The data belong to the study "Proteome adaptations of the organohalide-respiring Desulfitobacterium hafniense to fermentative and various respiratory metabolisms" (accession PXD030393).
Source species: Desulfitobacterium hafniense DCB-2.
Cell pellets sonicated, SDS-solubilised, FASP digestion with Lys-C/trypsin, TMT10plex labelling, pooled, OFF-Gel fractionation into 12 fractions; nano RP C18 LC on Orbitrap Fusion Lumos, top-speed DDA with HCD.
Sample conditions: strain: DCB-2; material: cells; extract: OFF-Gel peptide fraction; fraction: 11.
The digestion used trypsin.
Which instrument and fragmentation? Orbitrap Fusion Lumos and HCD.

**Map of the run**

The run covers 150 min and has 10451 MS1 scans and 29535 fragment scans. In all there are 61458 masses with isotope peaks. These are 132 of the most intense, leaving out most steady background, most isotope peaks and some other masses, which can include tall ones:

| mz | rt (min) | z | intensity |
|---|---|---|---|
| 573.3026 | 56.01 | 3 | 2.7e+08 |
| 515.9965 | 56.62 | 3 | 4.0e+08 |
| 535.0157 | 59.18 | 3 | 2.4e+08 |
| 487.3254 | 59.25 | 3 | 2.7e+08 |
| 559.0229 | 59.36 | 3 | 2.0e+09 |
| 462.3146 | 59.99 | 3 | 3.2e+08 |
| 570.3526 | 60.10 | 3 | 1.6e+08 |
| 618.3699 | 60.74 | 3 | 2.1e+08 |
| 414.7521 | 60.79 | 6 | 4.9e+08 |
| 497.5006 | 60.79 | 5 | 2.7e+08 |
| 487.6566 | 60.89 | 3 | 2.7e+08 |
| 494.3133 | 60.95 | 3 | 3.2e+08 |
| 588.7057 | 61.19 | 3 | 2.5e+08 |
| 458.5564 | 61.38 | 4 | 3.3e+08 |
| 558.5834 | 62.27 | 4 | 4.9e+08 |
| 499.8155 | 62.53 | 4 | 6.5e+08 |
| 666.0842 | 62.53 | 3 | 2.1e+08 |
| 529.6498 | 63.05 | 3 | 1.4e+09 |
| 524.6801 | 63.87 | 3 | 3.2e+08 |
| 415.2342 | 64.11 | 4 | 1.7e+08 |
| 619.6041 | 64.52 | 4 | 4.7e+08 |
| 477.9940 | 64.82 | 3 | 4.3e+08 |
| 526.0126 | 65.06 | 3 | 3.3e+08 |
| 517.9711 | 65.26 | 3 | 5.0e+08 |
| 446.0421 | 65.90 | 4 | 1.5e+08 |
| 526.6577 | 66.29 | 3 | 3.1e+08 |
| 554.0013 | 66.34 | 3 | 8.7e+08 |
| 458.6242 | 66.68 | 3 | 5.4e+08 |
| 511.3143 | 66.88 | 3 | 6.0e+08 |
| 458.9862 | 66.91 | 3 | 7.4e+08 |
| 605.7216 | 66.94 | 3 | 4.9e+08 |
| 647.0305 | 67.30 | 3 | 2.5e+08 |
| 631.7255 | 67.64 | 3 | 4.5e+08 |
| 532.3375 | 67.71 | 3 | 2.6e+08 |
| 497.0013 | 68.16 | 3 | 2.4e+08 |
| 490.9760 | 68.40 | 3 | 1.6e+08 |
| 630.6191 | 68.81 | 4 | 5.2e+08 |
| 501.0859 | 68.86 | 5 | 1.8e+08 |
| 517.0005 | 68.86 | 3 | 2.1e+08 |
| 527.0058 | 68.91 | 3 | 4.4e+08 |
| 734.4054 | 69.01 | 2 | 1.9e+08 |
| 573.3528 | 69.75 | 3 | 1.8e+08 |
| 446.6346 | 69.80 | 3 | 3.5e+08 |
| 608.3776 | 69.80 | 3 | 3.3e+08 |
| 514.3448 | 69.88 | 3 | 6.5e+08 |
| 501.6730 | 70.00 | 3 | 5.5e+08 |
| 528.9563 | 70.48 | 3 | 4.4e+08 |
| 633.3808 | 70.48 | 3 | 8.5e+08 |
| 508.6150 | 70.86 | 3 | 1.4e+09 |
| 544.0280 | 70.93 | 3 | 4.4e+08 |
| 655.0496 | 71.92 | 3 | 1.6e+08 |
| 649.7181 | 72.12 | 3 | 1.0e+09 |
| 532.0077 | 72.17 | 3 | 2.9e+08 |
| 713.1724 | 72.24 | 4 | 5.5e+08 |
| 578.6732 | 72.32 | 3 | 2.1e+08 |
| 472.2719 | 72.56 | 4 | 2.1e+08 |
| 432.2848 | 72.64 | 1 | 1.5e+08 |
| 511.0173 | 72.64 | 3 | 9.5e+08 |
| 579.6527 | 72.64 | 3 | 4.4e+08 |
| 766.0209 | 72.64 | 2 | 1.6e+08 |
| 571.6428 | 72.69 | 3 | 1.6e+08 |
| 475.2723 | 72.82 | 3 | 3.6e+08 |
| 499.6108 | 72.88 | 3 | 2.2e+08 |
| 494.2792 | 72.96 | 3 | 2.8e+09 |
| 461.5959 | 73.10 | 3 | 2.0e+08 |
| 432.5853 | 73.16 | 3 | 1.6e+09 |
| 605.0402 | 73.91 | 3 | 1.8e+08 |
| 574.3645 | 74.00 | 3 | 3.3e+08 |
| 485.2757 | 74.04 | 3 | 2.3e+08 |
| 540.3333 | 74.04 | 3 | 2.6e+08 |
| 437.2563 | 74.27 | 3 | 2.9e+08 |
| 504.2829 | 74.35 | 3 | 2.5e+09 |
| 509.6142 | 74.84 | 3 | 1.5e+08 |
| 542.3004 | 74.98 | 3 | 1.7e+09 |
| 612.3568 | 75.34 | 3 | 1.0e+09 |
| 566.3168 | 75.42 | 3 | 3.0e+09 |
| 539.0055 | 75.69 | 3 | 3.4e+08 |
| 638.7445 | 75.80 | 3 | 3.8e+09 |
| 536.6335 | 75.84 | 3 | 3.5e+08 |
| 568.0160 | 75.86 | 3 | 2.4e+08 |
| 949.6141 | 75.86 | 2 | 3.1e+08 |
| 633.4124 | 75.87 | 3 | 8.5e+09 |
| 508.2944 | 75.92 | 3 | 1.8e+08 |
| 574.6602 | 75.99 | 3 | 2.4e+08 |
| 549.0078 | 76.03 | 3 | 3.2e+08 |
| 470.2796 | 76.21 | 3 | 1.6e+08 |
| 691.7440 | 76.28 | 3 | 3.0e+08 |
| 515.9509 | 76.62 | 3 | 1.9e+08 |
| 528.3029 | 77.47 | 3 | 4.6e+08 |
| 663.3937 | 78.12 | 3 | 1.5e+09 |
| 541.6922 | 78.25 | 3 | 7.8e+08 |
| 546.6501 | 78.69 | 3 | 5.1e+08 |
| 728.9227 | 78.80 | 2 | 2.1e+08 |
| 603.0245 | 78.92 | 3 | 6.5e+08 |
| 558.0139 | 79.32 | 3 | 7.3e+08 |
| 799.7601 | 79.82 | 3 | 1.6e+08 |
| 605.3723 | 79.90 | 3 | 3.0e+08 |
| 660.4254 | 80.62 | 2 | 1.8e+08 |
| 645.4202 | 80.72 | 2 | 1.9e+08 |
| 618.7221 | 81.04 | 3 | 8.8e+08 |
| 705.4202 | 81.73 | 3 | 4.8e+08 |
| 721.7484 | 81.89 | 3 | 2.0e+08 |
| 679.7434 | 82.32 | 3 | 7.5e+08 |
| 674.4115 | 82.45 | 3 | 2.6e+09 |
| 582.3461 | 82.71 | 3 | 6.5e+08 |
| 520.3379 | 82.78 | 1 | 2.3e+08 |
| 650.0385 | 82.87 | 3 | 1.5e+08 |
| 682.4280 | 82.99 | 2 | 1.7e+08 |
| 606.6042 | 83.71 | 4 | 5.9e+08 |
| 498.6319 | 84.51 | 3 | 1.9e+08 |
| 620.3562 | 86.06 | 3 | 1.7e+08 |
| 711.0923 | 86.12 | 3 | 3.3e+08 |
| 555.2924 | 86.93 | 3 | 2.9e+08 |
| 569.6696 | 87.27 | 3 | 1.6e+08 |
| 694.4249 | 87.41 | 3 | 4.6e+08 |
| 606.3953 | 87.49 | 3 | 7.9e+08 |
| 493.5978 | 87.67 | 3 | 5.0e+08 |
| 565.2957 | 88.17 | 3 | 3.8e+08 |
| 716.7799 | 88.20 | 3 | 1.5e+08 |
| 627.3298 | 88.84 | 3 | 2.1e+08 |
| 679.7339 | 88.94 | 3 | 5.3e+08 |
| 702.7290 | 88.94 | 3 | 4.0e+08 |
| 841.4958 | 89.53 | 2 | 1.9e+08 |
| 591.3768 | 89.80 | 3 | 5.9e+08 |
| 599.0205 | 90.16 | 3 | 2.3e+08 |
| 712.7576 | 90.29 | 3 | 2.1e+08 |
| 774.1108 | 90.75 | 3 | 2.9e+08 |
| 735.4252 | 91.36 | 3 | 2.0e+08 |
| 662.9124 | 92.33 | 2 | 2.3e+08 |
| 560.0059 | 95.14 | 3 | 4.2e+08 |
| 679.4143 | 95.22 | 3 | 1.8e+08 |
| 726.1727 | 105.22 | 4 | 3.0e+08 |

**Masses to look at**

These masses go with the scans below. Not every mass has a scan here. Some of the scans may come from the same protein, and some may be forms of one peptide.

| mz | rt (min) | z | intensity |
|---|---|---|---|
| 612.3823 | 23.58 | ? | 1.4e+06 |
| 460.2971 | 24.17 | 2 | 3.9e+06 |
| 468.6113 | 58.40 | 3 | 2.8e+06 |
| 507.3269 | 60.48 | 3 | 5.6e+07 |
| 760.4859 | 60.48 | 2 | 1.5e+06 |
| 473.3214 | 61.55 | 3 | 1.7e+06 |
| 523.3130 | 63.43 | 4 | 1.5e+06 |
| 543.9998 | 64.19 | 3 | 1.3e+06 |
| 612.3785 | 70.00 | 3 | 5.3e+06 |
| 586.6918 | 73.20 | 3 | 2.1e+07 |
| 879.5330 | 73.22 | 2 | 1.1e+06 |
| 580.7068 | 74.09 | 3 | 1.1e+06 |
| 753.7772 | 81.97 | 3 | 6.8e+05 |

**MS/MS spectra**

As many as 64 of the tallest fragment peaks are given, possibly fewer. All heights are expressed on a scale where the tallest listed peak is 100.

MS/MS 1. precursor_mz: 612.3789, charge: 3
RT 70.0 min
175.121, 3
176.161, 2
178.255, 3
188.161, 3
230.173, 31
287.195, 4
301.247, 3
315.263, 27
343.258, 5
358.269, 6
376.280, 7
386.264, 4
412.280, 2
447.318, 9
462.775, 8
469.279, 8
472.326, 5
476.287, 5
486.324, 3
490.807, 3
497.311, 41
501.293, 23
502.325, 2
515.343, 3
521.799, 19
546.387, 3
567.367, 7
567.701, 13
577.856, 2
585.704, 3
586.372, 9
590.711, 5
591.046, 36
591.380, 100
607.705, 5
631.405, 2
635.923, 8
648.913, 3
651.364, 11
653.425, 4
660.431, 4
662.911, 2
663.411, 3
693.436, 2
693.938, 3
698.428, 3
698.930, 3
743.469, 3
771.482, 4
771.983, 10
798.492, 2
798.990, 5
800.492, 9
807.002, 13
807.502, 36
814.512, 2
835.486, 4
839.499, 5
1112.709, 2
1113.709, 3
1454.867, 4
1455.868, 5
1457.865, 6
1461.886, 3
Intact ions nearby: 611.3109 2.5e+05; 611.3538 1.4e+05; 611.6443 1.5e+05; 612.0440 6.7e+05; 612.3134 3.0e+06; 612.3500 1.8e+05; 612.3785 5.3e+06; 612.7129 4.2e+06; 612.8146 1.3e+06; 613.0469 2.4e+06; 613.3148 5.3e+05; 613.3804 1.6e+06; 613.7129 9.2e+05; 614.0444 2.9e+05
Match: (+229.16)-GVDIK(+229.16)GM(+15.99)NVAK(+229.16), 90%
Assignments: 376.28 (y1) | 447.32 (y2) | 546.39 (y3) | 660.43 (y4) | 287.20 (b1) | 386.26 (b2) | 501.29 (b3) | 486.32 (b5++) | 743.47 (y5-CH4SO) | 800.49 (y6-CH4SO) | 358.27 (a2) | 591.05 (precursor-CH4SO+++) | 230.17 (intact tag)

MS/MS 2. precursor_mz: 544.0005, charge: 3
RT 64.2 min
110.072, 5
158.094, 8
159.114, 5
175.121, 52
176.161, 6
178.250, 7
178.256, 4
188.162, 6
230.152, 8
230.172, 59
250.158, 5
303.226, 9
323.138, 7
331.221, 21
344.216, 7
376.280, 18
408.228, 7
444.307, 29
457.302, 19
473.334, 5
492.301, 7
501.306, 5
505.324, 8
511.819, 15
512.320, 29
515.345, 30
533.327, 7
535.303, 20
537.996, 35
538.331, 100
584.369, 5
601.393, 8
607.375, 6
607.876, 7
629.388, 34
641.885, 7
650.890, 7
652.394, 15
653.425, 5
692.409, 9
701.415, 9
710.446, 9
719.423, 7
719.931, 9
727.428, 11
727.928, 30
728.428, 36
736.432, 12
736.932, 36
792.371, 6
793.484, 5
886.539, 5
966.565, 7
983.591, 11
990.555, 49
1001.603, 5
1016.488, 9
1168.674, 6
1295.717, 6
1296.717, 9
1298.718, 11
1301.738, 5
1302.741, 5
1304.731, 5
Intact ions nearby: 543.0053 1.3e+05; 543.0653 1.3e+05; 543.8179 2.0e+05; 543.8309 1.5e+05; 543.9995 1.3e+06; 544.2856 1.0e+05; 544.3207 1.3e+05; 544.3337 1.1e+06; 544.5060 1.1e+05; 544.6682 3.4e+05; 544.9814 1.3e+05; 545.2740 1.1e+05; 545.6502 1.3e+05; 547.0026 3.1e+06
Match: (+229.16)-TLANP(+15.99)NK(+229.16)LER, 70%
Assignments: 175.12 (y1) | 1001.60 (y6) | 501.31 (y6++) | 331.22 (b1) | 444.31 (b2) | 515.35 (b3) | 629.39 (b4) | 607.38 (b7++) | 158.09 (y1-NH3) | 983.59 (y6-H2O) | 492.30 (y6-H2O++) | 1168.67 (y8-H2O) | 719.93 (b9-NH3++) | 303.23 (a1) | 601.39 (a4) | 538.00 (precursor-H2O+++) | 230.17 (intact tag) | 607.88 (b7++ isotope)

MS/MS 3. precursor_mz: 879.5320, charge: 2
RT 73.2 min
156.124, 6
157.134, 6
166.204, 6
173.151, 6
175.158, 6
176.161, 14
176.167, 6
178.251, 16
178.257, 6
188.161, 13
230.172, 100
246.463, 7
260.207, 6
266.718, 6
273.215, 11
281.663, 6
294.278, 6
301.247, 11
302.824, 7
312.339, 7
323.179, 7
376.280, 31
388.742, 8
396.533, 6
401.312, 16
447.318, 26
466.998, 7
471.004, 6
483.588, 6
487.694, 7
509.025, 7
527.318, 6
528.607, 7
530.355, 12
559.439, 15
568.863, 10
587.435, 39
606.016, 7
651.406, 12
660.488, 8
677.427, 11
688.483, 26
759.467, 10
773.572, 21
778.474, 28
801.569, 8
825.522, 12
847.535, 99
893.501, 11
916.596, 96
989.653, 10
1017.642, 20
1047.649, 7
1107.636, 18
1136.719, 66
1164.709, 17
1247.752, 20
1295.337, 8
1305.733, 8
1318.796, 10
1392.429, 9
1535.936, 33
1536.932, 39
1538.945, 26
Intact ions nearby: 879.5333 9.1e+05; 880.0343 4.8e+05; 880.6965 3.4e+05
Match: (+229.16)-K(+229.16)TIDTFM(+15.99)AK(+229.16), 99%
Assignments: 376.28 (y1) | 447.32 (y2) | 587.44 (b1) | 688.48 (b2) | 801.57 (b3) | 916.60 (b4) | 1017.64 (b5) | 1164.71 (b6) | 530.36 (y3-CH4SO) | 677.43 (y4-CH4SO) | 778.47 (y5-CH4SO) | 893.50 (y6-CH4SO) | 1107.64 (y8-CH4SO) | 1247.75 (b7-CH4SO) | 1318.80 (b8-CH4SO) | 559.44 (a1) | 660.49 (a2) | 773.57 (a3) | 989.65 (a5) | 1136.72 (a6) | 847.54 (precursor-CH4SO++) | 230.17 (intact tag)

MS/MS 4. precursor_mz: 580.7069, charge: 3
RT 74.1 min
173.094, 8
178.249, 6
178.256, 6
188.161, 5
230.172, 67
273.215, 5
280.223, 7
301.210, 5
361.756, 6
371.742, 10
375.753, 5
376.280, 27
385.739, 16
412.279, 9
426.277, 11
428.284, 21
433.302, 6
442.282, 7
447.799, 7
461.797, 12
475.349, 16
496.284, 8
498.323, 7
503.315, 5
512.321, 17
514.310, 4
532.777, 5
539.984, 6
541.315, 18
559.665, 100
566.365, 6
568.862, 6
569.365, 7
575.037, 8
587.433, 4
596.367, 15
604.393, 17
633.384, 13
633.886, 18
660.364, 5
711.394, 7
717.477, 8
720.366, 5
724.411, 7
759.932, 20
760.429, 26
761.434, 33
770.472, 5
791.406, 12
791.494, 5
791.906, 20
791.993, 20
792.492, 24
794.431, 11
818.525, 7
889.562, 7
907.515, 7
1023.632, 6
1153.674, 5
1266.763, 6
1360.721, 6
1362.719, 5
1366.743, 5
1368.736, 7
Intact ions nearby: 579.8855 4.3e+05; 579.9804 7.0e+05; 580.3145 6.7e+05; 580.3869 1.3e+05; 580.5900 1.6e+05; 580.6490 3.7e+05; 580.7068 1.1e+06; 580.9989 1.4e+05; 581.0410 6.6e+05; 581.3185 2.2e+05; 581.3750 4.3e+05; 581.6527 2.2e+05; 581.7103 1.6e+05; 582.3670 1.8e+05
Match: (+229.16)-K(+229.16)YTATIEVK(+229.16), 99%
Assignments: 376.28 (y1) | 475.35 (y2) | 604.39 (y3) | 717.48 (y4) | 818.53 (y5) | 889.56 (y6) | 1153.67 (y8) | 587.43 (b1) | 375.75 (b2++) | 426.28 (b3++) | 461.80 (b4++) | 1023.63 (b5) | 512.32 (b5++) | 568.86 (b6++) | 633.38 (b7++) | 503.32 (b5-H2O++) | 230.17 (intact tag) | 569.37 (b6++ isotope) | 633.89 (b7++ isotope)

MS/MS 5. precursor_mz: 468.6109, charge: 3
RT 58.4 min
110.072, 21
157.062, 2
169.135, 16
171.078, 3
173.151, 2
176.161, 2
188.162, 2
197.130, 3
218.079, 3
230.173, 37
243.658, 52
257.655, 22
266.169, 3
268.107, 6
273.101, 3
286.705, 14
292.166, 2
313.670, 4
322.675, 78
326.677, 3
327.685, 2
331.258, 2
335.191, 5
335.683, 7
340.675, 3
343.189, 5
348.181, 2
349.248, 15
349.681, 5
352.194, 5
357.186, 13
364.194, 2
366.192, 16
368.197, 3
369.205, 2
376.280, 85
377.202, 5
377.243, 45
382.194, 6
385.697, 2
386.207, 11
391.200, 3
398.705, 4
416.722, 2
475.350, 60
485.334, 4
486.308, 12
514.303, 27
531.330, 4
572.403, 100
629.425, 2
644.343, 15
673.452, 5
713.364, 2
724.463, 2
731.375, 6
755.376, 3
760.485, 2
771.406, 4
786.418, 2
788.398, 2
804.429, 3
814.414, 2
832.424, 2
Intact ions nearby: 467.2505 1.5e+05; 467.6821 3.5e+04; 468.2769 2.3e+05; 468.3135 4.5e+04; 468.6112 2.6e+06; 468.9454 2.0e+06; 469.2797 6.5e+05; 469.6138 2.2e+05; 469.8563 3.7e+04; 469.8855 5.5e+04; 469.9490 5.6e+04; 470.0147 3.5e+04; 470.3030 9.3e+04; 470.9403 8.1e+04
Match: not identified

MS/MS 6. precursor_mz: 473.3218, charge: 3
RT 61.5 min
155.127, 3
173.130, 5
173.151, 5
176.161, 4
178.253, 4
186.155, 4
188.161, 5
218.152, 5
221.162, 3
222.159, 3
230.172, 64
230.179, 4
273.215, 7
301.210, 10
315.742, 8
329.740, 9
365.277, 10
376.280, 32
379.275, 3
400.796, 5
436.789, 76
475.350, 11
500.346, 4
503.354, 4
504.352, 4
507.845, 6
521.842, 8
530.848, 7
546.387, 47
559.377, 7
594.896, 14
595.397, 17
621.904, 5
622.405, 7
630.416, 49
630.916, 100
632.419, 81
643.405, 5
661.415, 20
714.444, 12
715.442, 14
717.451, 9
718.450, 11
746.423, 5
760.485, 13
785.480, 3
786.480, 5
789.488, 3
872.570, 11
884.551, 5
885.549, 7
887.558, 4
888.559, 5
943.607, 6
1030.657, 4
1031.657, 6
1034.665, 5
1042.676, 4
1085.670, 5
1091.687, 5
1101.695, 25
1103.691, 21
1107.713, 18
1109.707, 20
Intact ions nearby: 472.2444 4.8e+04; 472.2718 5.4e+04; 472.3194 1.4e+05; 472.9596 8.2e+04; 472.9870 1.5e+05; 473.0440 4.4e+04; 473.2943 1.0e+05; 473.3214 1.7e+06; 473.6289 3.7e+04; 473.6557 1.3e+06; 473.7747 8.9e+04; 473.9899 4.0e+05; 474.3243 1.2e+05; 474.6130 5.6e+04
Match: (+229.16)-AK(+229.16)VDAVK(+229.16), 99%
Assignments: 376.28 (y1) | 475.35 (y2) | 546.39 (y3) | 661.42 (y4) | 760.49 (y5) | 559.38 (y6++) | 301.21 (b1) | 329.74 (b2++) | 379.28 (b3++) | 872.57 (b4) | 436.79 (b4++) | 943.61 (b5) | 1042.68 (b6) | 521.84 (b6++) | 643.41 (y4-H2O) | 273.22 (a1) | 230.17 (intact tag)

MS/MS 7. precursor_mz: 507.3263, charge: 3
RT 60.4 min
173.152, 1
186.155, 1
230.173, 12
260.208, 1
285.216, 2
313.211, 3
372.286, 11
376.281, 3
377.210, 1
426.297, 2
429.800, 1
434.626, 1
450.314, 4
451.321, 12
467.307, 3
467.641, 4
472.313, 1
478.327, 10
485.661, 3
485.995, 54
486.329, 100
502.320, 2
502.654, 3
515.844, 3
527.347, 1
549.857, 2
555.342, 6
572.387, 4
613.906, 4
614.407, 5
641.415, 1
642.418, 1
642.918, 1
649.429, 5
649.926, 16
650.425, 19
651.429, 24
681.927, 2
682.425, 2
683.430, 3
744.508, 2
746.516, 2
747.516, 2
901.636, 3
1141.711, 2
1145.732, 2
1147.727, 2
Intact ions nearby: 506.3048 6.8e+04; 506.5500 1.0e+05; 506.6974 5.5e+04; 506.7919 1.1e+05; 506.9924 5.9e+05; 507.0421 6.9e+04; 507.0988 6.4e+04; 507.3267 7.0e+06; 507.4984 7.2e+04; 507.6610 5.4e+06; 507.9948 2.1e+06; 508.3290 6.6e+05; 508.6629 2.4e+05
Match: (+229.16)-M(+15.99)IEPAK(+229.16)K(+229.16), 90%
Assignments: 376.28 (y1) | 901.64 (y4) | 451.32 (y4++) | 515.84 (y5++) | 572.39 (y6++) | 377.21 (b1) | 426.30 (b2-CH4SO) | 555.34 (b3-CH4SO) | 486.00 (precursor-CH4SO+++) | 230.17 (intact tag)

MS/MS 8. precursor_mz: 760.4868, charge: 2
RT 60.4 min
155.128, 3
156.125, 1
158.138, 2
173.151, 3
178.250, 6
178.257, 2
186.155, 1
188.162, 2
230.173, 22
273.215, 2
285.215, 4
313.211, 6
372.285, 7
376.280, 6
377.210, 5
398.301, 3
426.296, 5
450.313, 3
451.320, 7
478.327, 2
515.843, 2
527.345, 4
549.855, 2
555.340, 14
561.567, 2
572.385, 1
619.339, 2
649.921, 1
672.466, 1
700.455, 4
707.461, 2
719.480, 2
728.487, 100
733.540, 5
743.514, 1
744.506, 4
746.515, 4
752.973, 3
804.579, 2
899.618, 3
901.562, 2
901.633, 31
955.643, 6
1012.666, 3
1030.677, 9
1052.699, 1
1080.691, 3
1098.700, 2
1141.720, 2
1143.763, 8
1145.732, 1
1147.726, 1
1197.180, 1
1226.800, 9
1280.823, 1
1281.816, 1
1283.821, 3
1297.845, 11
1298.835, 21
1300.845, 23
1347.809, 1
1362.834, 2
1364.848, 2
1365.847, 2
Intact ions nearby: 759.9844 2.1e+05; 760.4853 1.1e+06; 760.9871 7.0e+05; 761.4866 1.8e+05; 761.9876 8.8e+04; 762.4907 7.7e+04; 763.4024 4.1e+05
The same neutral mass as scan 7, at another charge and at about the same time. Recurring here: that scan's b1, y1, y4, y4++, y5++ and y6++.
Match: (+229.16)-M(+15.99)IEPAK(+229.16)K(+229.16), 99%
Assignments: 376.28 (y1) | 733.54 (y2) | 804.58 (y3) | 901.63 (y4) | 451.32 (y4++) | 1030.68 (y5) | 515.84 (y5++) | 1143.76 (y6) | 572.39 (y6++) | 377.21 (b1) | 619.34 (b3) | 1012.67 (y5-H2O) | 426.30 (b2-CH4SO) | 555.34 (b3-CH4SO) | 1080.69 (b6-CH4SO) | 728.49 (precursor-CH4SO++) | 230.17 (intact tag)

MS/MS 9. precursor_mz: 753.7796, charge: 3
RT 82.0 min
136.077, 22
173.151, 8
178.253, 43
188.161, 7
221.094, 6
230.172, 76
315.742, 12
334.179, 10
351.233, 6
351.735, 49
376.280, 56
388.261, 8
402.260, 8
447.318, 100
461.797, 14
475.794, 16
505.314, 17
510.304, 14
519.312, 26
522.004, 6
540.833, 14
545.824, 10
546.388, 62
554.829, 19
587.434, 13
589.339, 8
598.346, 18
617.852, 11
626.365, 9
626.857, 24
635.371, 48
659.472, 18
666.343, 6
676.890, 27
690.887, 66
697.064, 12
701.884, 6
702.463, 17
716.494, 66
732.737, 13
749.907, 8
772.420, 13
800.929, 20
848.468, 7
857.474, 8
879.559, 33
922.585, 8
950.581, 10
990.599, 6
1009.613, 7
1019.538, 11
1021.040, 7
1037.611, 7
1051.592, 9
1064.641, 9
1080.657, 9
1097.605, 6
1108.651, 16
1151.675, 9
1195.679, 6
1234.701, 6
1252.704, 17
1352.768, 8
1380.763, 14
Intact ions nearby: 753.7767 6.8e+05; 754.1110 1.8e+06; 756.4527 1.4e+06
Match: (+229.16)-K(+229.16)DTFSASGQYGLVAK(+229.16), 99%
Assignments: 376.28 (y1) | 447.32 (y2) | 546.39 (y3) | 659.47 (y4) | 716.49 (y5) | 879.56 (y6) | 1064.64 (y8) | 1151.68 (y9) | 587.43 (b1) | 702.46 (b2) | 351.74 (b2++) | 402.26 (b3++) | 950.58 (b4) | 475.79 (b4++) | 1037.61 (b5) | 519.31 (b5++) | 1108.65 (b6) | 554.83 (b6++) | 1195.68 (b7) | 598.35 (b7++) | 1252.70 (b8) | 626.86 (b8++) | 1380.76 (b9) | 690.89 (b9++) | 772.42 (b10++) | 800.93 (b11++) | 857.47 (b12++) | 990.60 (y7-NH3) | 510.30 (b5-H2O++) | 545.82 (b6-H2O++) | 589.34 (b7-H2O++) | 1234.70 (b8-H2O) | 617.85 (b8-H2O++) | 848.47 (b12-H2O++) | 922.59 (a4) | 1009.61 (a5) | 1080.66 (a6) | 1352.77 (a9) | 221.09 (YG internal) | 334.18 (YGL internal) | 136.08 (imm(Y)) | 230.17 (intact tag)

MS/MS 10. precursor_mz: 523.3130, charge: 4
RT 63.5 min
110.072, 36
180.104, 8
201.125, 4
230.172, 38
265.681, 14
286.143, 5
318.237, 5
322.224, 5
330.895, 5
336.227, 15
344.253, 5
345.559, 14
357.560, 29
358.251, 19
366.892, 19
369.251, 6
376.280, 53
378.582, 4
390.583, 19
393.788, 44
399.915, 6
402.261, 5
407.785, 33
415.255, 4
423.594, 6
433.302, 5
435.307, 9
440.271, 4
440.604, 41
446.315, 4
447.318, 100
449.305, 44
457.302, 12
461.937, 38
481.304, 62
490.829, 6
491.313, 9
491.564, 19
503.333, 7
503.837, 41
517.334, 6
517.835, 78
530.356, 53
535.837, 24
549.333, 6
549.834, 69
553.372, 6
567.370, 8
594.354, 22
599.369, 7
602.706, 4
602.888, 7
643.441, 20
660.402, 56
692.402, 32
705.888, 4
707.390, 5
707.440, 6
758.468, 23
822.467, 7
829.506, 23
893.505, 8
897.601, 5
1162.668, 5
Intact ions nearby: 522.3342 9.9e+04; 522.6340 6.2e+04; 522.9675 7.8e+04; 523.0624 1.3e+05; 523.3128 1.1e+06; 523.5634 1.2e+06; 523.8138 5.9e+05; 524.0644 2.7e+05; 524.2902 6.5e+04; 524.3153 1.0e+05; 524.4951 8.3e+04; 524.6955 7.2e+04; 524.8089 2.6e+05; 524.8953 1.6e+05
Match: (+229.16)-QK(+229.16)VM(+15.99)HVADLM(+15.99)AK(+229.16), 99%
Assignments: 376.28 (y1) | 447.32 (y2) | 594.35 (y3) | 707.44 (y4) | 822.47 (y5) | 893.51 (y6) | 358.25 (b2++) | 407.79 (b3++) | 481.30 (b4++) | 549.83 (b5++) | 366.89 (b5+++) | 599.37 (b6++) | 399.92 (b6+++) | 423.59 (b7+++) | 692.40 (b8++) | 461.94 (b8+++) | 530.36 (y3-CH4SO) | 643.44 (y4-CH4SO) | 758.47 (y5-CH4SO) | 829.51 (y6-CH4SO) | 897.60 (b4-CH4SO) | 286.14 (VAD internal) | 110.07 (imm(H)) | 230.17 (intact tag)

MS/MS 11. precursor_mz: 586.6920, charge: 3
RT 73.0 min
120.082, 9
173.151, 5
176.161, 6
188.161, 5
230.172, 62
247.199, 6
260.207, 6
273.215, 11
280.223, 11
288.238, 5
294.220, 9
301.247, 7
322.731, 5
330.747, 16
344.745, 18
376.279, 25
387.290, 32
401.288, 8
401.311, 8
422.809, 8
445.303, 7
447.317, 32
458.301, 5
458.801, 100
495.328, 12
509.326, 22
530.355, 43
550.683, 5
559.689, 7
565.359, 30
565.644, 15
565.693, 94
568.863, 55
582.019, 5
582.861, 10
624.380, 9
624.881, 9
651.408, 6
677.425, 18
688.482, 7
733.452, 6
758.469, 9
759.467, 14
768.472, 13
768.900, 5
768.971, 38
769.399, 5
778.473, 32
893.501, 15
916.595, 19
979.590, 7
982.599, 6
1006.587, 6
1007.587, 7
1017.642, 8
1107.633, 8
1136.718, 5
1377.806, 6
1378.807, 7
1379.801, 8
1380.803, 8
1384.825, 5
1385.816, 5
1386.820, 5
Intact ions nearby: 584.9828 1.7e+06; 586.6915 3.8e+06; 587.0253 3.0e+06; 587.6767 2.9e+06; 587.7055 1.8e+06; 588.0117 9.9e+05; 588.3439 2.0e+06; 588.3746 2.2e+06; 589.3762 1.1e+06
The same neutral mass as scan 3, in a different charge state and at about the same time. Shared peaks include scan 3's b2, b4, b5, y1 and y2.
Match: (+229.16)-K(+229.16)TIDTFM(+15.99)AK(+229.16), 99%
Assignments: 376.28 (y1) | 447.32 (y2) | 294.22 (b1++) | 688.48 (b2) | 344.75 (b2++) | 401.29 (b3++) | 916.60 (b4) | 458.80 (b4++) | 1017.64 (b5) | 509.33 (b5++) | 582.86 (b6++) | 530.36 (y3-CH4SO) | 677.43 (y4-CH4SO) | 778.47 (y5-CH4SO) | 893.50 (y6-CH4SO) | 1006.59 (y7-CH4SO) | 1107.63 (y8-CH4SO) | 565.36 (precursor-CH4SO+++) | 120.08 (imm(F)) | 230.17 (intact tag) | 1007.59 (y7-CH4SO isotope)

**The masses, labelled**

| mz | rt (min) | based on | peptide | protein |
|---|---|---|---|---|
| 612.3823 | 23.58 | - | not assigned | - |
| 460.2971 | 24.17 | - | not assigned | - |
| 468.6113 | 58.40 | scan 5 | not assigned | - |
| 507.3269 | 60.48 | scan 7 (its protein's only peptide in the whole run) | (+229.16)-M(+15.99)IEPAK(+229.16)K(+229.16) | Alpha-ribazole transporter (B8FSB7) (rests on one peptide) |
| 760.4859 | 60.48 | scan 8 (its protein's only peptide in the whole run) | (+229.16)-M(+15.99)IEPAK(+229.16)K(+229.16) | Alpha-ribazole transporter (B8FSB7) (rests on one peptide) |
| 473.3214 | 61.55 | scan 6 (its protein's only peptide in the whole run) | (+229.16)-AK(+229.16)VDAVK(+229.16) | UBA/THIF-type NAD/FAD binding protein (B8G2A6) (rests on one peptide) |
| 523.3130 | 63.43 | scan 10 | (+229.16)-QK(+229.16)VM(+15.99)HVADLM(+15.99)AK(+229.16) | Glycolate oxidase iron-sulfur subunit (B8FVI7) |
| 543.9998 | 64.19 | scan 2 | (+229.16)-TLANP(+15.99)NK(+229.16)LER (uncertain) | Glycolate oxidase iron-sulfur subunit (B8FVI7), if the peptide is right |
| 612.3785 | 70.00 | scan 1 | (+229.16)-GVDIK(+229.16)GM(+15.99)NVAK(+229.16) | Glycolate oxidase iron-sulfur subunit (B8FVI7) |
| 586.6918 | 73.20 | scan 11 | (+229.16)-K(+229.16)TIDTFM(+15.99)AK(+229.16) | Glycolate oxidase iron-sulfur subunit (B8FVI7) |
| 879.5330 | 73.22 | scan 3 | (+229.16)-K(+229.16)TIDTFM(+15.99)AK(+229.16) | Glycolate oxidase iron-sulfur subunit (B8FVI7) |
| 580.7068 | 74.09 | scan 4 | (+229.16)-K(+229.16)YTATIEVK(+229.16) | Major membrane immunogen, membrane-anchored lipoprotein (B8FP30) |
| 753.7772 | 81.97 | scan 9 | (+229.16)-K(+229.16)DTFSASGQYGLVAK(+229.16) | Major membrane immunogen, membrane-anchored lipoprotein (B8FP30) |

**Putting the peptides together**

- Scans 1, 3, 10 and 11: 3 peptides of Glycolate oxidase iron-sulfur subunit (Dhaf_4384, B8FVI7). These scans cover residues 142-152, 230-238 and 399-410 of its 414 residues. Scan 2 may belong here too.
- Scans 4 and 9: 2 peptides of Major membrane immunogen, membrane-anchored lipoprotein (Dhaf_1503, B8FP30). These scans cover residues 60-68 and 88-102 of its 415 residues.